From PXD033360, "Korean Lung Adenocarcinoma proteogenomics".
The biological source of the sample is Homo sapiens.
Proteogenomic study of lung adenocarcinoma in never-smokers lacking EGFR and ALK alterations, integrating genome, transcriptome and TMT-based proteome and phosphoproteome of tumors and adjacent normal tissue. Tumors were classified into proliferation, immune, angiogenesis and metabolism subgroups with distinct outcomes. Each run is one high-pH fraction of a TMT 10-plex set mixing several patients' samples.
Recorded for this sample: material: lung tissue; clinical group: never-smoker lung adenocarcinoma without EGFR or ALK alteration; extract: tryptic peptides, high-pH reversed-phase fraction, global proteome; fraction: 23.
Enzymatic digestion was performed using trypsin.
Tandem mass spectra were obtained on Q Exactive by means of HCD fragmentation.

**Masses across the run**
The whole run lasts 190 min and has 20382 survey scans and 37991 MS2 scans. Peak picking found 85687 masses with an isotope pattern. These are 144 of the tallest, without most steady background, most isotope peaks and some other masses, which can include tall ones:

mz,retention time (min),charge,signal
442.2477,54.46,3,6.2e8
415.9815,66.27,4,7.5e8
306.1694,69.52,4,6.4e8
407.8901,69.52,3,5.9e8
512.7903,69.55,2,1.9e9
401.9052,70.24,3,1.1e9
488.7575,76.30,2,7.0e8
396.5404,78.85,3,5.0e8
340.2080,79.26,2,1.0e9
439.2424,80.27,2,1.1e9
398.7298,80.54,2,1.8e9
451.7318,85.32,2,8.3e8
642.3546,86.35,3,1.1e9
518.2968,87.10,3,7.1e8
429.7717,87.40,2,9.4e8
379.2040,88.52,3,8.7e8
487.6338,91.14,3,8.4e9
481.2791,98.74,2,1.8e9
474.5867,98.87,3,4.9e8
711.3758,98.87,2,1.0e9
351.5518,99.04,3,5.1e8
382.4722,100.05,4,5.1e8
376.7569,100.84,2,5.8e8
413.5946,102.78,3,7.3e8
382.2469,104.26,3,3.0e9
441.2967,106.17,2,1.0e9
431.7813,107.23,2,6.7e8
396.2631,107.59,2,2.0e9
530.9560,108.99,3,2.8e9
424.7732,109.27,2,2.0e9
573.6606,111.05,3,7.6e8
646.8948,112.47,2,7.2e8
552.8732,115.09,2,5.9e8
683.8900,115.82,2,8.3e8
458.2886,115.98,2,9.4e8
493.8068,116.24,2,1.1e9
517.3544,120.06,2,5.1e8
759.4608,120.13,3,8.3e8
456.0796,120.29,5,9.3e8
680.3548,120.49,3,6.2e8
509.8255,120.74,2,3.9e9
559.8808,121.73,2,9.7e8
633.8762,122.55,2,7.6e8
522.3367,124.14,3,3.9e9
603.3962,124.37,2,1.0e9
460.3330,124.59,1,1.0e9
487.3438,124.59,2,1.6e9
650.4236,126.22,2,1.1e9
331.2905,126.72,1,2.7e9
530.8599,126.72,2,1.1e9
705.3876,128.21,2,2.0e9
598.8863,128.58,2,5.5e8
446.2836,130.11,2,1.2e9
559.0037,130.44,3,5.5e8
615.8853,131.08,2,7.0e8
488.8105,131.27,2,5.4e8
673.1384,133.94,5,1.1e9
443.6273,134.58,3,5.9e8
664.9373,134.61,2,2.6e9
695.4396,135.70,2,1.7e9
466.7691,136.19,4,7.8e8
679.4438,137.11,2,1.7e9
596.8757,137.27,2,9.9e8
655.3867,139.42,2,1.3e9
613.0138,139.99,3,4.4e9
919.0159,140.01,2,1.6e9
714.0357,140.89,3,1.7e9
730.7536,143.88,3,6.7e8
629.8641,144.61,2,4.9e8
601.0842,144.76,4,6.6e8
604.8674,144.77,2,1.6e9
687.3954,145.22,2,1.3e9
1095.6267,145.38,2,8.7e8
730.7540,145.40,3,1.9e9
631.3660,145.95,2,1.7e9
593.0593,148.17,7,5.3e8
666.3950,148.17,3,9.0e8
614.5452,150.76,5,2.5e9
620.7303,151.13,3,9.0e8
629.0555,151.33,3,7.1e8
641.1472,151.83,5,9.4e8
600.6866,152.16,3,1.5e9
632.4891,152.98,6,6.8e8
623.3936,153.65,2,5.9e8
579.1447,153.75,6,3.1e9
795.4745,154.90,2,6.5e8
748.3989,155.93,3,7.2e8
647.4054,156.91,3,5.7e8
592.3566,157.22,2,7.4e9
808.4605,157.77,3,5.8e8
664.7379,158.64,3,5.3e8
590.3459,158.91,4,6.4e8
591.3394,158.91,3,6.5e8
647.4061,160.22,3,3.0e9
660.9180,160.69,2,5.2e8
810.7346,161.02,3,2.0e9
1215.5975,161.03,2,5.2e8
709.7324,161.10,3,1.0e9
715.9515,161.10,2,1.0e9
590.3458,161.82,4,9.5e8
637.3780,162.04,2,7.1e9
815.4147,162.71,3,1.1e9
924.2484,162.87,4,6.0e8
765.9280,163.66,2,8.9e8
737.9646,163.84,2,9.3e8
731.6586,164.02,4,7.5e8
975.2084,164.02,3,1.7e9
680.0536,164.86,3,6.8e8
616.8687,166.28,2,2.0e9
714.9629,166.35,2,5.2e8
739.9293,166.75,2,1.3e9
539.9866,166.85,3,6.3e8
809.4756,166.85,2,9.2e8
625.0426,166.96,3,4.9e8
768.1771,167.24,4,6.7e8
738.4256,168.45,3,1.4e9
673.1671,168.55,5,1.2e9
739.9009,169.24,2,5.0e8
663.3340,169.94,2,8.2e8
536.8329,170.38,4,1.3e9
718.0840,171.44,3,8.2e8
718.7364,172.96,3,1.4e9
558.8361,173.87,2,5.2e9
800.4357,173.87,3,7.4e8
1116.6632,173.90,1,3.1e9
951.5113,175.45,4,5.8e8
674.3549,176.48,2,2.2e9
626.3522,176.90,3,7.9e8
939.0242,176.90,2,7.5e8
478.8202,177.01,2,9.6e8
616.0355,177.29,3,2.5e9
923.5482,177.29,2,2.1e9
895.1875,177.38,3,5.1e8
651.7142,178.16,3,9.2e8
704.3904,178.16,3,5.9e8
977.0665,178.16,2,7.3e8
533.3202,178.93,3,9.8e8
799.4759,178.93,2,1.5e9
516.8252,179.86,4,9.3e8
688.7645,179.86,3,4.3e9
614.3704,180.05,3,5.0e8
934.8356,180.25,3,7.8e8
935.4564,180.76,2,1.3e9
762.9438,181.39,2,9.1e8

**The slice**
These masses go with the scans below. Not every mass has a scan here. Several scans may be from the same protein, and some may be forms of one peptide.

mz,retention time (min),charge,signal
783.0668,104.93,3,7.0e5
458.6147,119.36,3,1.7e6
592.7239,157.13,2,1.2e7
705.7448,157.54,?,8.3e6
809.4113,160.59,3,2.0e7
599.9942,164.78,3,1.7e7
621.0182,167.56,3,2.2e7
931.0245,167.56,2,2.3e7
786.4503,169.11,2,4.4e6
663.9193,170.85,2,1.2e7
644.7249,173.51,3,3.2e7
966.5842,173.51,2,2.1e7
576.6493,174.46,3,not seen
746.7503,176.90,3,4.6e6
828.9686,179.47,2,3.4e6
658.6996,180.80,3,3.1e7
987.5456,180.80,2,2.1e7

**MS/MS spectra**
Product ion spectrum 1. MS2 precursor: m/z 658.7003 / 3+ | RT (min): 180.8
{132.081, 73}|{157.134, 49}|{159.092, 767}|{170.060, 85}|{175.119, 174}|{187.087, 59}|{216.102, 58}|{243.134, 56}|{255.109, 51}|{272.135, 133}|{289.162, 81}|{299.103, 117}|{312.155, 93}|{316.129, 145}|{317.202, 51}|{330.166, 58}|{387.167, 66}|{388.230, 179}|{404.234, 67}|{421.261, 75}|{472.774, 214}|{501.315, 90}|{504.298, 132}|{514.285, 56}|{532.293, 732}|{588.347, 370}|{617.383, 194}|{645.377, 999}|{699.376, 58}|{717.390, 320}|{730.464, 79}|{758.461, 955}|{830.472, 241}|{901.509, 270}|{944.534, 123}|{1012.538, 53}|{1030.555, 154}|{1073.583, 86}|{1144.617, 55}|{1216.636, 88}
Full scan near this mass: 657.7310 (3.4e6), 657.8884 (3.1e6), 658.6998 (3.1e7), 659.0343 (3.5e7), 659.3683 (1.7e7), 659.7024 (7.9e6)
Peaks accounted for:
175.119  y1 +R
289.162  y2 +N
388.230  y3 +V
501.315  y4 +L
588.347  y5 +S
717.390  y6 +E
830.472  y7 +L
901.509  y8 +A
1030.555  y9 +E
1216.636  y10 +W
317.202  b1 +[TMT6plex]-S
404.234  b2 +S
532.293  b3 +Q
645.377  b4 +L
758.461  b5 +L
944.534  b6 +W
1073.583  b7 +E
1144.617  b8 +A
272.135  y2-NH3
699.376  y6-H2O
1012.538  y9-H2O
514.285  b3-H2O
504.298  a3
617.383  a4
730.464  a5
243.134  internal LE
312.155  internal LES-H2O
316.129  internal WE
330.166  internal LES
387.167  internal WEA
159.092  imm. W
Interpretation: [TMT6plex]-SSQLLWEALESLVNR
Match probability: 0.99
Protein: Inverted formin-2 (INF2, Q27J81)

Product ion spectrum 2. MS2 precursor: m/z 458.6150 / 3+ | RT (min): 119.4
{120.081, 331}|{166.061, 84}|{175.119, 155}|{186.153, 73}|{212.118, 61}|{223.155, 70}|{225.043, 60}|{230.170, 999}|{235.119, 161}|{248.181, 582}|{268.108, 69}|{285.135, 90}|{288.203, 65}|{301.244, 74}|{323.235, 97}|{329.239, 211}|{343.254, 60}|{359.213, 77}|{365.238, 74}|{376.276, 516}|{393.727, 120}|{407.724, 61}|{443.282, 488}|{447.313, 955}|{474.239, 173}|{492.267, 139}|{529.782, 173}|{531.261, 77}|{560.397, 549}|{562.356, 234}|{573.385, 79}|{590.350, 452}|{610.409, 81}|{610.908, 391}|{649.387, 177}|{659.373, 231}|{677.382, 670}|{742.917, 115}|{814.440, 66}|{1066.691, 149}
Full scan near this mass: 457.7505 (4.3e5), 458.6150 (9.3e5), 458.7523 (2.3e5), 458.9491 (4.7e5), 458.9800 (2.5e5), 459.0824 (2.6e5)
Peaks accounted for:
376.276  y1 +K[TMT6plex]
447.313  y2 +A
560.397  y3 +L
329.239  b1 +[TMT6plex]-V
443.282  b2 +N
590.350  b3 +F
677.382  b4 +S
814.440  b5 +H
407.724  b5++
659.373  b4-H2O
301.244  a1
562.356  a3
649.387  a4
120.081  imm. F
230.170  whole tag
Interpretation: [TMT6plex]-VNFSHLAK[TMT6plex]
Match probability: 0.99
Protein: Inhibitor of nuclear factor kappa-B kinase subunit epsilon (IKBKE, Q14164)

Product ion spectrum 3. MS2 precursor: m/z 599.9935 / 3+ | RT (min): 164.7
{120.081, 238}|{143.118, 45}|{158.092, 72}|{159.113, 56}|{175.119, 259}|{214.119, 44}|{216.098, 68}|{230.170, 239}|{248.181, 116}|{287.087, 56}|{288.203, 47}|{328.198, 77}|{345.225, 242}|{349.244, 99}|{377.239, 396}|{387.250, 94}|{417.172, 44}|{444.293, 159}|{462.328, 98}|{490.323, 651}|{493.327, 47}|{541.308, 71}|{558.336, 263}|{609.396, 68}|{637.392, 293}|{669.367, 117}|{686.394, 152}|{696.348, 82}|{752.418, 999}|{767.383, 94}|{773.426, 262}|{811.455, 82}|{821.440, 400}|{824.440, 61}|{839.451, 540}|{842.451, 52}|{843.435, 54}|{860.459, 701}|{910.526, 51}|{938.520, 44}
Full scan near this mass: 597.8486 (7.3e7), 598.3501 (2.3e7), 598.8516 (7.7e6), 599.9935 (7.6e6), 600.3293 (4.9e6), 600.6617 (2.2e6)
Peaks accounted for:
175.119  y1 +R
288.203  y2 +L
345.225  y3 +G
444.293  y4 +V
558.336  y5 +N
686.394  y6 +Q
773.426  y7 +S
860.459  y8 +S
377.239  b1 +[TMT6plex]-F
490.323  b2 +L
637.392  b3 +F
752.418  b4 +D
839.451  b5 +S
938.520  b6 +V
158.092  y1-NH3
328.198  y3-NH3
541.308  y5-NH3
669.367  y6-NH3
842.451  y8-H2O
843.435  y8-NH3
821.440  b5-H2O
349.244  a1
462.328  a2
609.396  a3
811.455  a5
910.526  a6
214.119  internal NV
216.098  internal SQ
417.172  internal SSQN
120.081  imm. F
230.170  whole tag
Interpretation: [TMT6plex]-FLFDSVSSQNVGLR
Match probability: 0.99
Protein: Importin-5 (IPO5, O00410)

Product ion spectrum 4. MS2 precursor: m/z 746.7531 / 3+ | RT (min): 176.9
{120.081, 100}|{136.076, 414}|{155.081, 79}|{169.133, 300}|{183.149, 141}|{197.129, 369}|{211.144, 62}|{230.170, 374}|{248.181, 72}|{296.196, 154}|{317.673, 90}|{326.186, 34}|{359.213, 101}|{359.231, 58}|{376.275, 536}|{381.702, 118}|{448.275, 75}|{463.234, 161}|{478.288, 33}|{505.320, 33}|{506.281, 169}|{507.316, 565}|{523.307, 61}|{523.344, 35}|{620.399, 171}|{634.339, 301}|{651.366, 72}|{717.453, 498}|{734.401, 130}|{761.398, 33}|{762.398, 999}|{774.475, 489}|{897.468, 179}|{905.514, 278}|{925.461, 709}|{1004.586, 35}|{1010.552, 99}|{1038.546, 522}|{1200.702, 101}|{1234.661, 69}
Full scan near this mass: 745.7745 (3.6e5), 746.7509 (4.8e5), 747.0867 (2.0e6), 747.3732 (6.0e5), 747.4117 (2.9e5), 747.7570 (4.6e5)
Peaks accounted for:
376.275  y1 +K[TMT6plex]
507.316  y2 +M
620.399  y3 +L
717.453  y4 +P
359.231  y4++
774.475  y5 +G
905.514  y6 +M
1004.586  y7 +V
1200.702  y9 +PV
359.213  b1 +[TMT6plex]-E
506.281  b2 +F
634.339  b3 +Q
762.398  b4 +Q
925.461  b5 +Y
1038.546  b6 +L
1234.661  b8 +PV
478.288  a2
734.401  a4
897.468  a5
1010.552  a6
155.081  internal GP
169.133  internal PV-CO
183.149  internal LP-CO
197.129  internal PV
211.144  internal LP
296.196  internal PVV
120.081  imm. F
136.076  imm. Y
230.170  whole tag
Interpretation: [TMT6plex]-EFQQYLPVVMGPLMK[TMT6plex]
Match probability: 0.99
Protein: Importin-5 (IPO5, O00410)

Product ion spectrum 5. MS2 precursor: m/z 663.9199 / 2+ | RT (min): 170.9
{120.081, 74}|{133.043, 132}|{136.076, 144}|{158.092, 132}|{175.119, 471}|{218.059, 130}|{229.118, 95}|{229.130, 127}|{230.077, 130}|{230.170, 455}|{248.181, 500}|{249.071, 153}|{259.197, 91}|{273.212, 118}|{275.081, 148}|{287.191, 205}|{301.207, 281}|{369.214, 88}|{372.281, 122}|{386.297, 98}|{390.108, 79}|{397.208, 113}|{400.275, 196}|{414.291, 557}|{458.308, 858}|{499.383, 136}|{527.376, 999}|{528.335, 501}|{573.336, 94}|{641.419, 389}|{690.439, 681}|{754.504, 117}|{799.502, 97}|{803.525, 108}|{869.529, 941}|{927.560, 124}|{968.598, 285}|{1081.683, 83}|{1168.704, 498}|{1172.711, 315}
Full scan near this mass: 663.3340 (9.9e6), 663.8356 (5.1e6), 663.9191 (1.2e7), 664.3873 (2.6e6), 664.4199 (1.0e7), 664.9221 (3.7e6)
Peaks accounted for:
175.119  y1 +R
458.308  y4 +VLA
573.336  y5 +D
799.502  y7 +LL
927.560  y8 +Q
287.191  b1 +[TMT6plex]-G
400.275  b2 +L
528.335  b3 +Q
641.419  b4 +L
754.504  b5 +L
869.529  b6 +D
968.598  b7 +V
1081.683  b8 +L
158.092  y1-NH3
229.130  y2-NH3
259.197  a1
372.281  a2
229.118  internal LD
230.170  whole tag
Interpretation: [TMT6plex]-GLQLLDVLAR
Match probability: 0.99
Protein: Inverted formin-2 (INF2, Q27J81)

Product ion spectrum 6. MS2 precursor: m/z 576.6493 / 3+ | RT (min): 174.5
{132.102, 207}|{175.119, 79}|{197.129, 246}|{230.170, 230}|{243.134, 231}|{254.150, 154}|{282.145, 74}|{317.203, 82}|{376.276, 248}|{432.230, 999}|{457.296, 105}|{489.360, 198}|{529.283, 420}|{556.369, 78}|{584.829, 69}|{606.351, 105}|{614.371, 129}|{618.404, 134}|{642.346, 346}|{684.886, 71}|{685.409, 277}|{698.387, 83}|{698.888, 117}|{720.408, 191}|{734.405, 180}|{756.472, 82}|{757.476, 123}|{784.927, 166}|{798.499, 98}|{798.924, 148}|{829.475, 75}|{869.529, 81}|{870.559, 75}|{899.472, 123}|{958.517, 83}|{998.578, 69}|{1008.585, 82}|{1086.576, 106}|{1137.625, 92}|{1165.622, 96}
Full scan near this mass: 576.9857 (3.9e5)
Peaks accounted for:
132.102  y1 +I
829.475  y7
958.517  y8 +E
1086.576  y9 +Q
317.203  b1 +[TMT6plex]-S
432.230  b2 +D
529.283  b3 +P
899.472  b6 +IQE
584.829  b8++ +IR
642.346  b9++ +D
698.888  b10++ +L
734.405  b11++ +A
798.924  b12++ +E
243.134  y2-H2O
698.387  y6-H2O
230.170  whole tag
Interpretation: [TMT6plex]-SDPIQEIRDLAEI
Match probability: 0.99
Protein: Endoplasmic reticulum resident protein 44 (ERP44, Q9BS26)

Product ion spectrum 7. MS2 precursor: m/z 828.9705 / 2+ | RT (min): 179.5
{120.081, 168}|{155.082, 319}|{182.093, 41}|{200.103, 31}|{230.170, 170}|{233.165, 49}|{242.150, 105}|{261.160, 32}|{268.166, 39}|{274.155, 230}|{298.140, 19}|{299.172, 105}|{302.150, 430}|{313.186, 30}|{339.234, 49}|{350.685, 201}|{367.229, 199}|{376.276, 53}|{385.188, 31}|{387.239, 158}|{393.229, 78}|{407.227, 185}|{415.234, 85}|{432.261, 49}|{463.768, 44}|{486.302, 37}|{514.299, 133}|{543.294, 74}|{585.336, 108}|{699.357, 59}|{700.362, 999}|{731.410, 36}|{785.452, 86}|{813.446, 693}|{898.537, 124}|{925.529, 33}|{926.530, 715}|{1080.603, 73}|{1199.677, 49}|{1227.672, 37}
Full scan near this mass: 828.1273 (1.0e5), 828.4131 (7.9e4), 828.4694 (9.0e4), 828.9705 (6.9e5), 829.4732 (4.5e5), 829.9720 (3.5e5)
Peaks accounted for:
731.410  y7
367.229  b1 +[TMT6plex]-H
514.299  b2 +F
585.336  b3 +A
700.362  b4 +D
813.446  b5 +L
926.530  b6 +L
463.768  b6++
1080.603  b8 +PG
1227.672  b9 +F
299.172  y3-H2O
339.234  a1
486.302  a2
785.452  a5
898.537  a6
1199.677  a9
155.082  internal PG
200.103  internal QA
233.165  internal FL-CO
242.150  internal LQ
261.160  internal FL
268.166  internal LPG
302.150  internal PGF
313.186  internal LQA
415.234  internal LPGF
543.294  internal PGFLQ
120.081  imm. F
230.170  whole tag
Interpretation: [TMT6plex]-HFADLLPGFLQAV
Match probability: 0.99
Protein: Importin-5 (IPO5, O00410)

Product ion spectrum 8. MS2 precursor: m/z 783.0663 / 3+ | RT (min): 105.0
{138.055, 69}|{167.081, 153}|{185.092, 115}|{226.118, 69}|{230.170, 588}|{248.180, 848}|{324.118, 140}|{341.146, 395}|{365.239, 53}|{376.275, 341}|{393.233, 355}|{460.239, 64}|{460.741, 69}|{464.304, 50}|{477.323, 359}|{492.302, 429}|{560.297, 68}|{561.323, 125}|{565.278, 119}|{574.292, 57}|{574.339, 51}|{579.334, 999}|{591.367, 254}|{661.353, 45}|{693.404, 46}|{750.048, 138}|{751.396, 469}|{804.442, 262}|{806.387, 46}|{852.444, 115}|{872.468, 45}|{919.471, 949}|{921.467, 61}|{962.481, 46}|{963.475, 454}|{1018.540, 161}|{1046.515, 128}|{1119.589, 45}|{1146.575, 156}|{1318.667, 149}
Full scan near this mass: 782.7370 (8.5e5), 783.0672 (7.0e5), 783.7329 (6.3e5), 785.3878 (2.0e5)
Peaks accounted for:
376.275  y1 +K[TMT6plex]
477.323  y2 +T
591.367  y3 +N
751.396  y4 +C[Carbamidomethyl]
852.444  y5 +T
393.233  b1 +[TMT6plex]-Y
492.302  b2 +V
579.334  b3 +S
804.442  b5 +PQ
919.471  b6 +D
1018.540  b7 +V
1119.589  b8 +T
574.339  y3-NH3
963.475  y6-NH3
561.323  b3-H2O
365.239  a1
464.304  a2
167.081  internal SP-H2O
185.092  internal SP
226.118  internal PQ
341.146  internal PQD
230.170  whole tag
Interpretation: [TMT6plex]-YVSPQDVTTM[Oxidation]QTC[Carbamidomethyl]NTK[TMT6plex]
Match probability: 0.90
Protein: Protein mono-ADP-ribosyltransferase PARP12 (PARP12, Q9H0J9)

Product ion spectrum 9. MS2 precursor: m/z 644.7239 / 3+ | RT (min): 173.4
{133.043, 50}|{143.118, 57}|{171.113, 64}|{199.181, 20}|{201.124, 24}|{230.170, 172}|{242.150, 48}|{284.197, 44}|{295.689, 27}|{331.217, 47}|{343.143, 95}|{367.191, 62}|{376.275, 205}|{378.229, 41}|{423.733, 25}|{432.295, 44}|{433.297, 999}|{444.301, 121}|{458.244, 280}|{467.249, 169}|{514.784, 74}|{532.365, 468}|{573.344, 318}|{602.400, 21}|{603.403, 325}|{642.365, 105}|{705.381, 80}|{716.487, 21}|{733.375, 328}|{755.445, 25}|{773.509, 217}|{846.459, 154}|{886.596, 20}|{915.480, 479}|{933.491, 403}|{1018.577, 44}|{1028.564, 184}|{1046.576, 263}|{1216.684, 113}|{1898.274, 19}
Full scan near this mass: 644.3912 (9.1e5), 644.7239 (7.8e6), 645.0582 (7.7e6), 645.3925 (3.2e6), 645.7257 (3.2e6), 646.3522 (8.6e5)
Peaks accounted for:
376.275  y1 +K[TMT6plex]
433.297  y2 +G
532.365  y3 +V
603.403  y4 +A
716.487  y5 +L
773.509  y6 +G
886.596  y7 +I
331.217  b1 +[TMT6plex]-T
444.301  b2 +I
573.344  b3 +E
733.375  b4 +C[Carbamidomethyl]
846.459  b5 +I
933.491  b6 +S
1046.576  b7 +L
1216.684  b9 +IG
915.480  b6-H2O
1028.564  b7-H2O
705.381  a4
1018.577  a7
143.118  internal IG-CO
171.113  internal IG
201.124  internal IS
242.150  internal GLA
284.197  internal LIG
133.043  imm. C(cam)
230.170  whole tag
Interpretation: [TMT6plex]-TIEC[Carbamidomethyl]ISLIGLAVGK[TMT6plex]
Match probability: 0.99
Protein: Importin-5 (IPO5, O00410)

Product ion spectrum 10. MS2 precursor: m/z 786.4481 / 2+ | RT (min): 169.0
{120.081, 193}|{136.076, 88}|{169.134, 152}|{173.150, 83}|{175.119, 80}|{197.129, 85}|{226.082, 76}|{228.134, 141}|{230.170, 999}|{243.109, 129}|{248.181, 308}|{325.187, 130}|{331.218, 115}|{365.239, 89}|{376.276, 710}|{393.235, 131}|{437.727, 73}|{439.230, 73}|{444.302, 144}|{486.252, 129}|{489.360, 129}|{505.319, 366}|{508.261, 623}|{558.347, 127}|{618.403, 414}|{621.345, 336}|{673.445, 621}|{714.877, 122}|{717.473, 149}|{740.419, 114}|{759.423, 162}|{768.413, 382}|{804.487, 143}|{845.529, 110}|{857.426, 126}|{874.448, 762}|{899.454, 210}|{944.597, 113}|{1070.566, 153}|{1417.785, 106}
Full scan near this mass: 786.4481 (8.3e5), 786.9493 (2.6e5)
Peaks accounted for:
376.276  y1 +K[TMT6plex]
489.360  y2 +L
673.445  y4 +PS
804.487  y5 +M
393.235  b1 +[TMT6plex]-Y
508.261  b2 +D
621.345  b3 +L
768.413  b4 +F
899.454  b5 +M
365.239  a1
740.419  a4
120.081  imm. F
136.076  imm. Y
230.170  whole tag
Interpretation: [TMT6plex]-YDLFMPSLK[TMT6plex]
Match probability: 0.95
Protein: Importin-5 (IPO5, O00410) (or a close relative)

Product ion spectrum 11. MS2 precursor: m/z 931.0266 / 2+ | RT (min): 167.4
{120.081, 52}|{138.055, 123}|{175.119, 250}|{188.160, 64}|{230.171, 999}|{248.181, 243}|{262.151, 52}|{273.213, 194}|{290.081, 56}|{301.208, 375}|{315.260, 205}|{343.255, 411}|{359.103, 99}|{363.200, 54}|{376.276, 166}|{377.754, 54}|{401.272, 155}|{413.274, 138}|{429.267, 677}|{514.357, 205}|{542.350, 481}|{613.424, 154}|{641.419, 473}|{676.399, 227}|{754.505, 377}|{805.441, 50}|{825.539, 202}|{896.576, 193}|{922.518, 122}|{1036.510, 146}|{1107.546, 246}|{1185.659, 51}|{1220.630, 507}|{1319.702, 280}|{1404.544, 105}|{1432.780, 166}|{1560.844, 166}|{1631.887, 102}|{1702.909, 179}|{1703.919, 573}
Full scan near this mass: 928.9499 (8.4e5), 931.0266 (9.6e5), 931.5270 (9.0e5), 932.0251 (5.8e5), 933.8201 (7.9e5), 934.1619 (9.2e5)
Peaks accounted for:
175.119  y1 +R
262.151  y2 +S
363.200  y3 +T
676.399  y6 +SLL
805.441  y7 +E
1036.510  y9 +AC[Carbamidomethyl]
1107.546  y10 +A
1220.630  y11 +L
1319.702  y12 +V
1432.780  y13 +L
1560.844  y14 +Q
301.208  b1 +[TMT6plex]-A
429.267  b2 +Q
542.350  b3 +L
641.419  b4 +V
754.505  b5 +L
825.539  b6 +A
896.576  b7 +A
1185.659  b9 +C[Carbamidomethyl]E
273.213  a1
401.272  a2
514.357  a3
613.424  a4
922.518  parent-NH3++
290.081  internal C[Carbamidomethyl]E
230.171  whole tag
Interpretation: [TMT6plex]-AQLVLAAC[Carbamidomethyl]ESLLTSR
Match probability: 0.99
Protein: Inverted formin-2 (INF2, Q27J81)

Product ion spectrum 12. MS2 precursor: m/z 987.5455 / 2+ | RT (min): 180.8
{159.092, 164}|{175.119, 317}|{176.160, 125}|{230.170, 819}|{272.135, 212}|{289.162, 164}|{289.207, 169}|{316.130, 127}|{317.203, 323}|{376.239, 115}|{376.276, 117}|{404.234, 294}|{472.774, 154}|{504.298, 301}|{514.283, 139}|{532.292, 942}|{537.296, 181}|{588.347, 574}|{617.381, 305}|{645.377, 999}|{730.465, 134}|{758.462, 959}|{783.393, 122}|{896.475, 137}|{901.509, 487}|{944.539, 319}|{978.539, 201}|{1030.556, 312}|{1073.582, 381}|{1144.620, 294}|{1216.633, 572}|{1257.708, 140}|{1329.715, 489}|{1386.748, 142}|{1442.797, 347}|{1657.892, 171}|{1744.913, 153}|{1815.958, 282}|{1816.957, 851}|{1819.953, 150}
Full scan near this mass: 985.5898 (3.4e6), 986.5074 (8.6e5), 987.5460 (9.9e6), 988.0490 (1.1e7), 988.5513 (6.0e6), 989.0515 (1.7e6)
Same neutral mass as scan 1, at another charge and at about the same time. Recurring here: scan 1's b7, b8, y1, y2, y5, y8, y9 and y10.
Peaks accounted for:
175.119  y1 +R
289.162  y2 +N
588.347  y5 +SLV
901.509  y8 +ALE
1030.556  y9 +E
1216.633  y10 +W
1329.715  y11 +L
1442.797  y12 +L
1657.892  y14 +SQ
317.203  b1 +[TMT6plex]-S
404.234  b2 +S
532.292  b3 +Q
645.377  b4 +L
758.462  b5 +L
944.539  b6 +W
1073.582  b7 +E
1144.620  b8 +A
1257.708  b9 +L
1386.748  b10 +E
272.135  y2-NH3
514.283  b3-H2O
289.207  a1
376.239  a2
504.298  a3
617.381  a4
730.465  a5
978.539  parent-H2O++
316.130  internal WE
159.092  imm. W
230.170  whole tag
Interpretation: [TMT6plex]-SSQLLWEALESLVNR
Match probability: 0.99
Protein: Inverted formin-2 (INF2, Q27J81)

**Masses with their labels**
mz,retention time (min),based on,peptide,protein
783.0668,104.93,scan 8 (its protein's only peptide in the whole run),[TMT6plex]-YVSPQDVTTM[Oxidation]QTC[Carbamidomethyl]NTK[TMT6plex],PARP12 (rests on one peptide)
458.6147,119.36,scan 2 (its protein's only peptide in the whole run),[TMT6plex]-VNFSHLAK[TMT6plex],IKBKE (rests on one peptide)
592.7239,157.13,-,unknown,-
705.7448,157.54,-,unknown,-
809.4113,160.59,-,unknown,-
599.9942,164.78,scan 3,[TMT6plex]-FLFDSVSSQNVGLR,IPO5
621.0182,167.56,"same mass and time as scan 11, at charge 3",[TMT6plex]-AQLVLAAC[Carbamidomethyl]ESLLTSR,INF2
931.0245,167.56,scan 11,[TMT6plex]-AQLVLAAC[Carbamidomethyl]ESLLTSR,INF2
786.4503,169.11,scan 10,[TMT6plex]-YDLFMPSLK[TMT6plex],IPO5 (or a close relative)
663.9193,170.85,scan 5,[TMT6plex]-GLQLLDVLAR,INF2
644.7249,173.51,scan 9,[TMT6plex]-TIEC[Carbamidomethyl]ISLIGLAVGK[TMT6plex],IPO5
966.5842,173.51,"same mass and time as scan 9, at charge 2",[TMT6plex]-TIEC[Carbamidomethyl]ISLIGLAVGK[TMT6plex],IPO5
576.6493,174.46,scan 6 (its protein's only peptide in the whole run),[TMT6plex]-SDPIQEIRDLAEI,ERP44 (rests on one peptide)
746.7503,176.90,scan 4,[TMT6plex]-EFQQYLPVVMGPLMK[TMT6plex],IPO5
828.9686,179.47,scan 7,[TMT6plex]-HFADLLPGFLQAV,IPO5
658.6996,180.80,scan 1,[TMT6plex]-SSQLLWEALESLVNR,INF2
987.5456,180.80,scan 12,[TMT6plex]-SSQLLWEALESLVNR,INF2

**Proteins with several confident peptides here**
- Scans 1, 5, 11 and 12: 3 peptides of Inverted formin-2 (INF2, Q27J81). These scans cover residues 223-232, 307-321 and 738-752 of its 1249 residues.
- Scans 3, 4, 7, 9 and 10: 5 peptides of Importin-5 (IPO5, O00410). These scans cover residues 135-148, 213-225, 531-539, 557-570 and 618-632 of its 1097 residues. 1 of the peptides could also come from a close relative.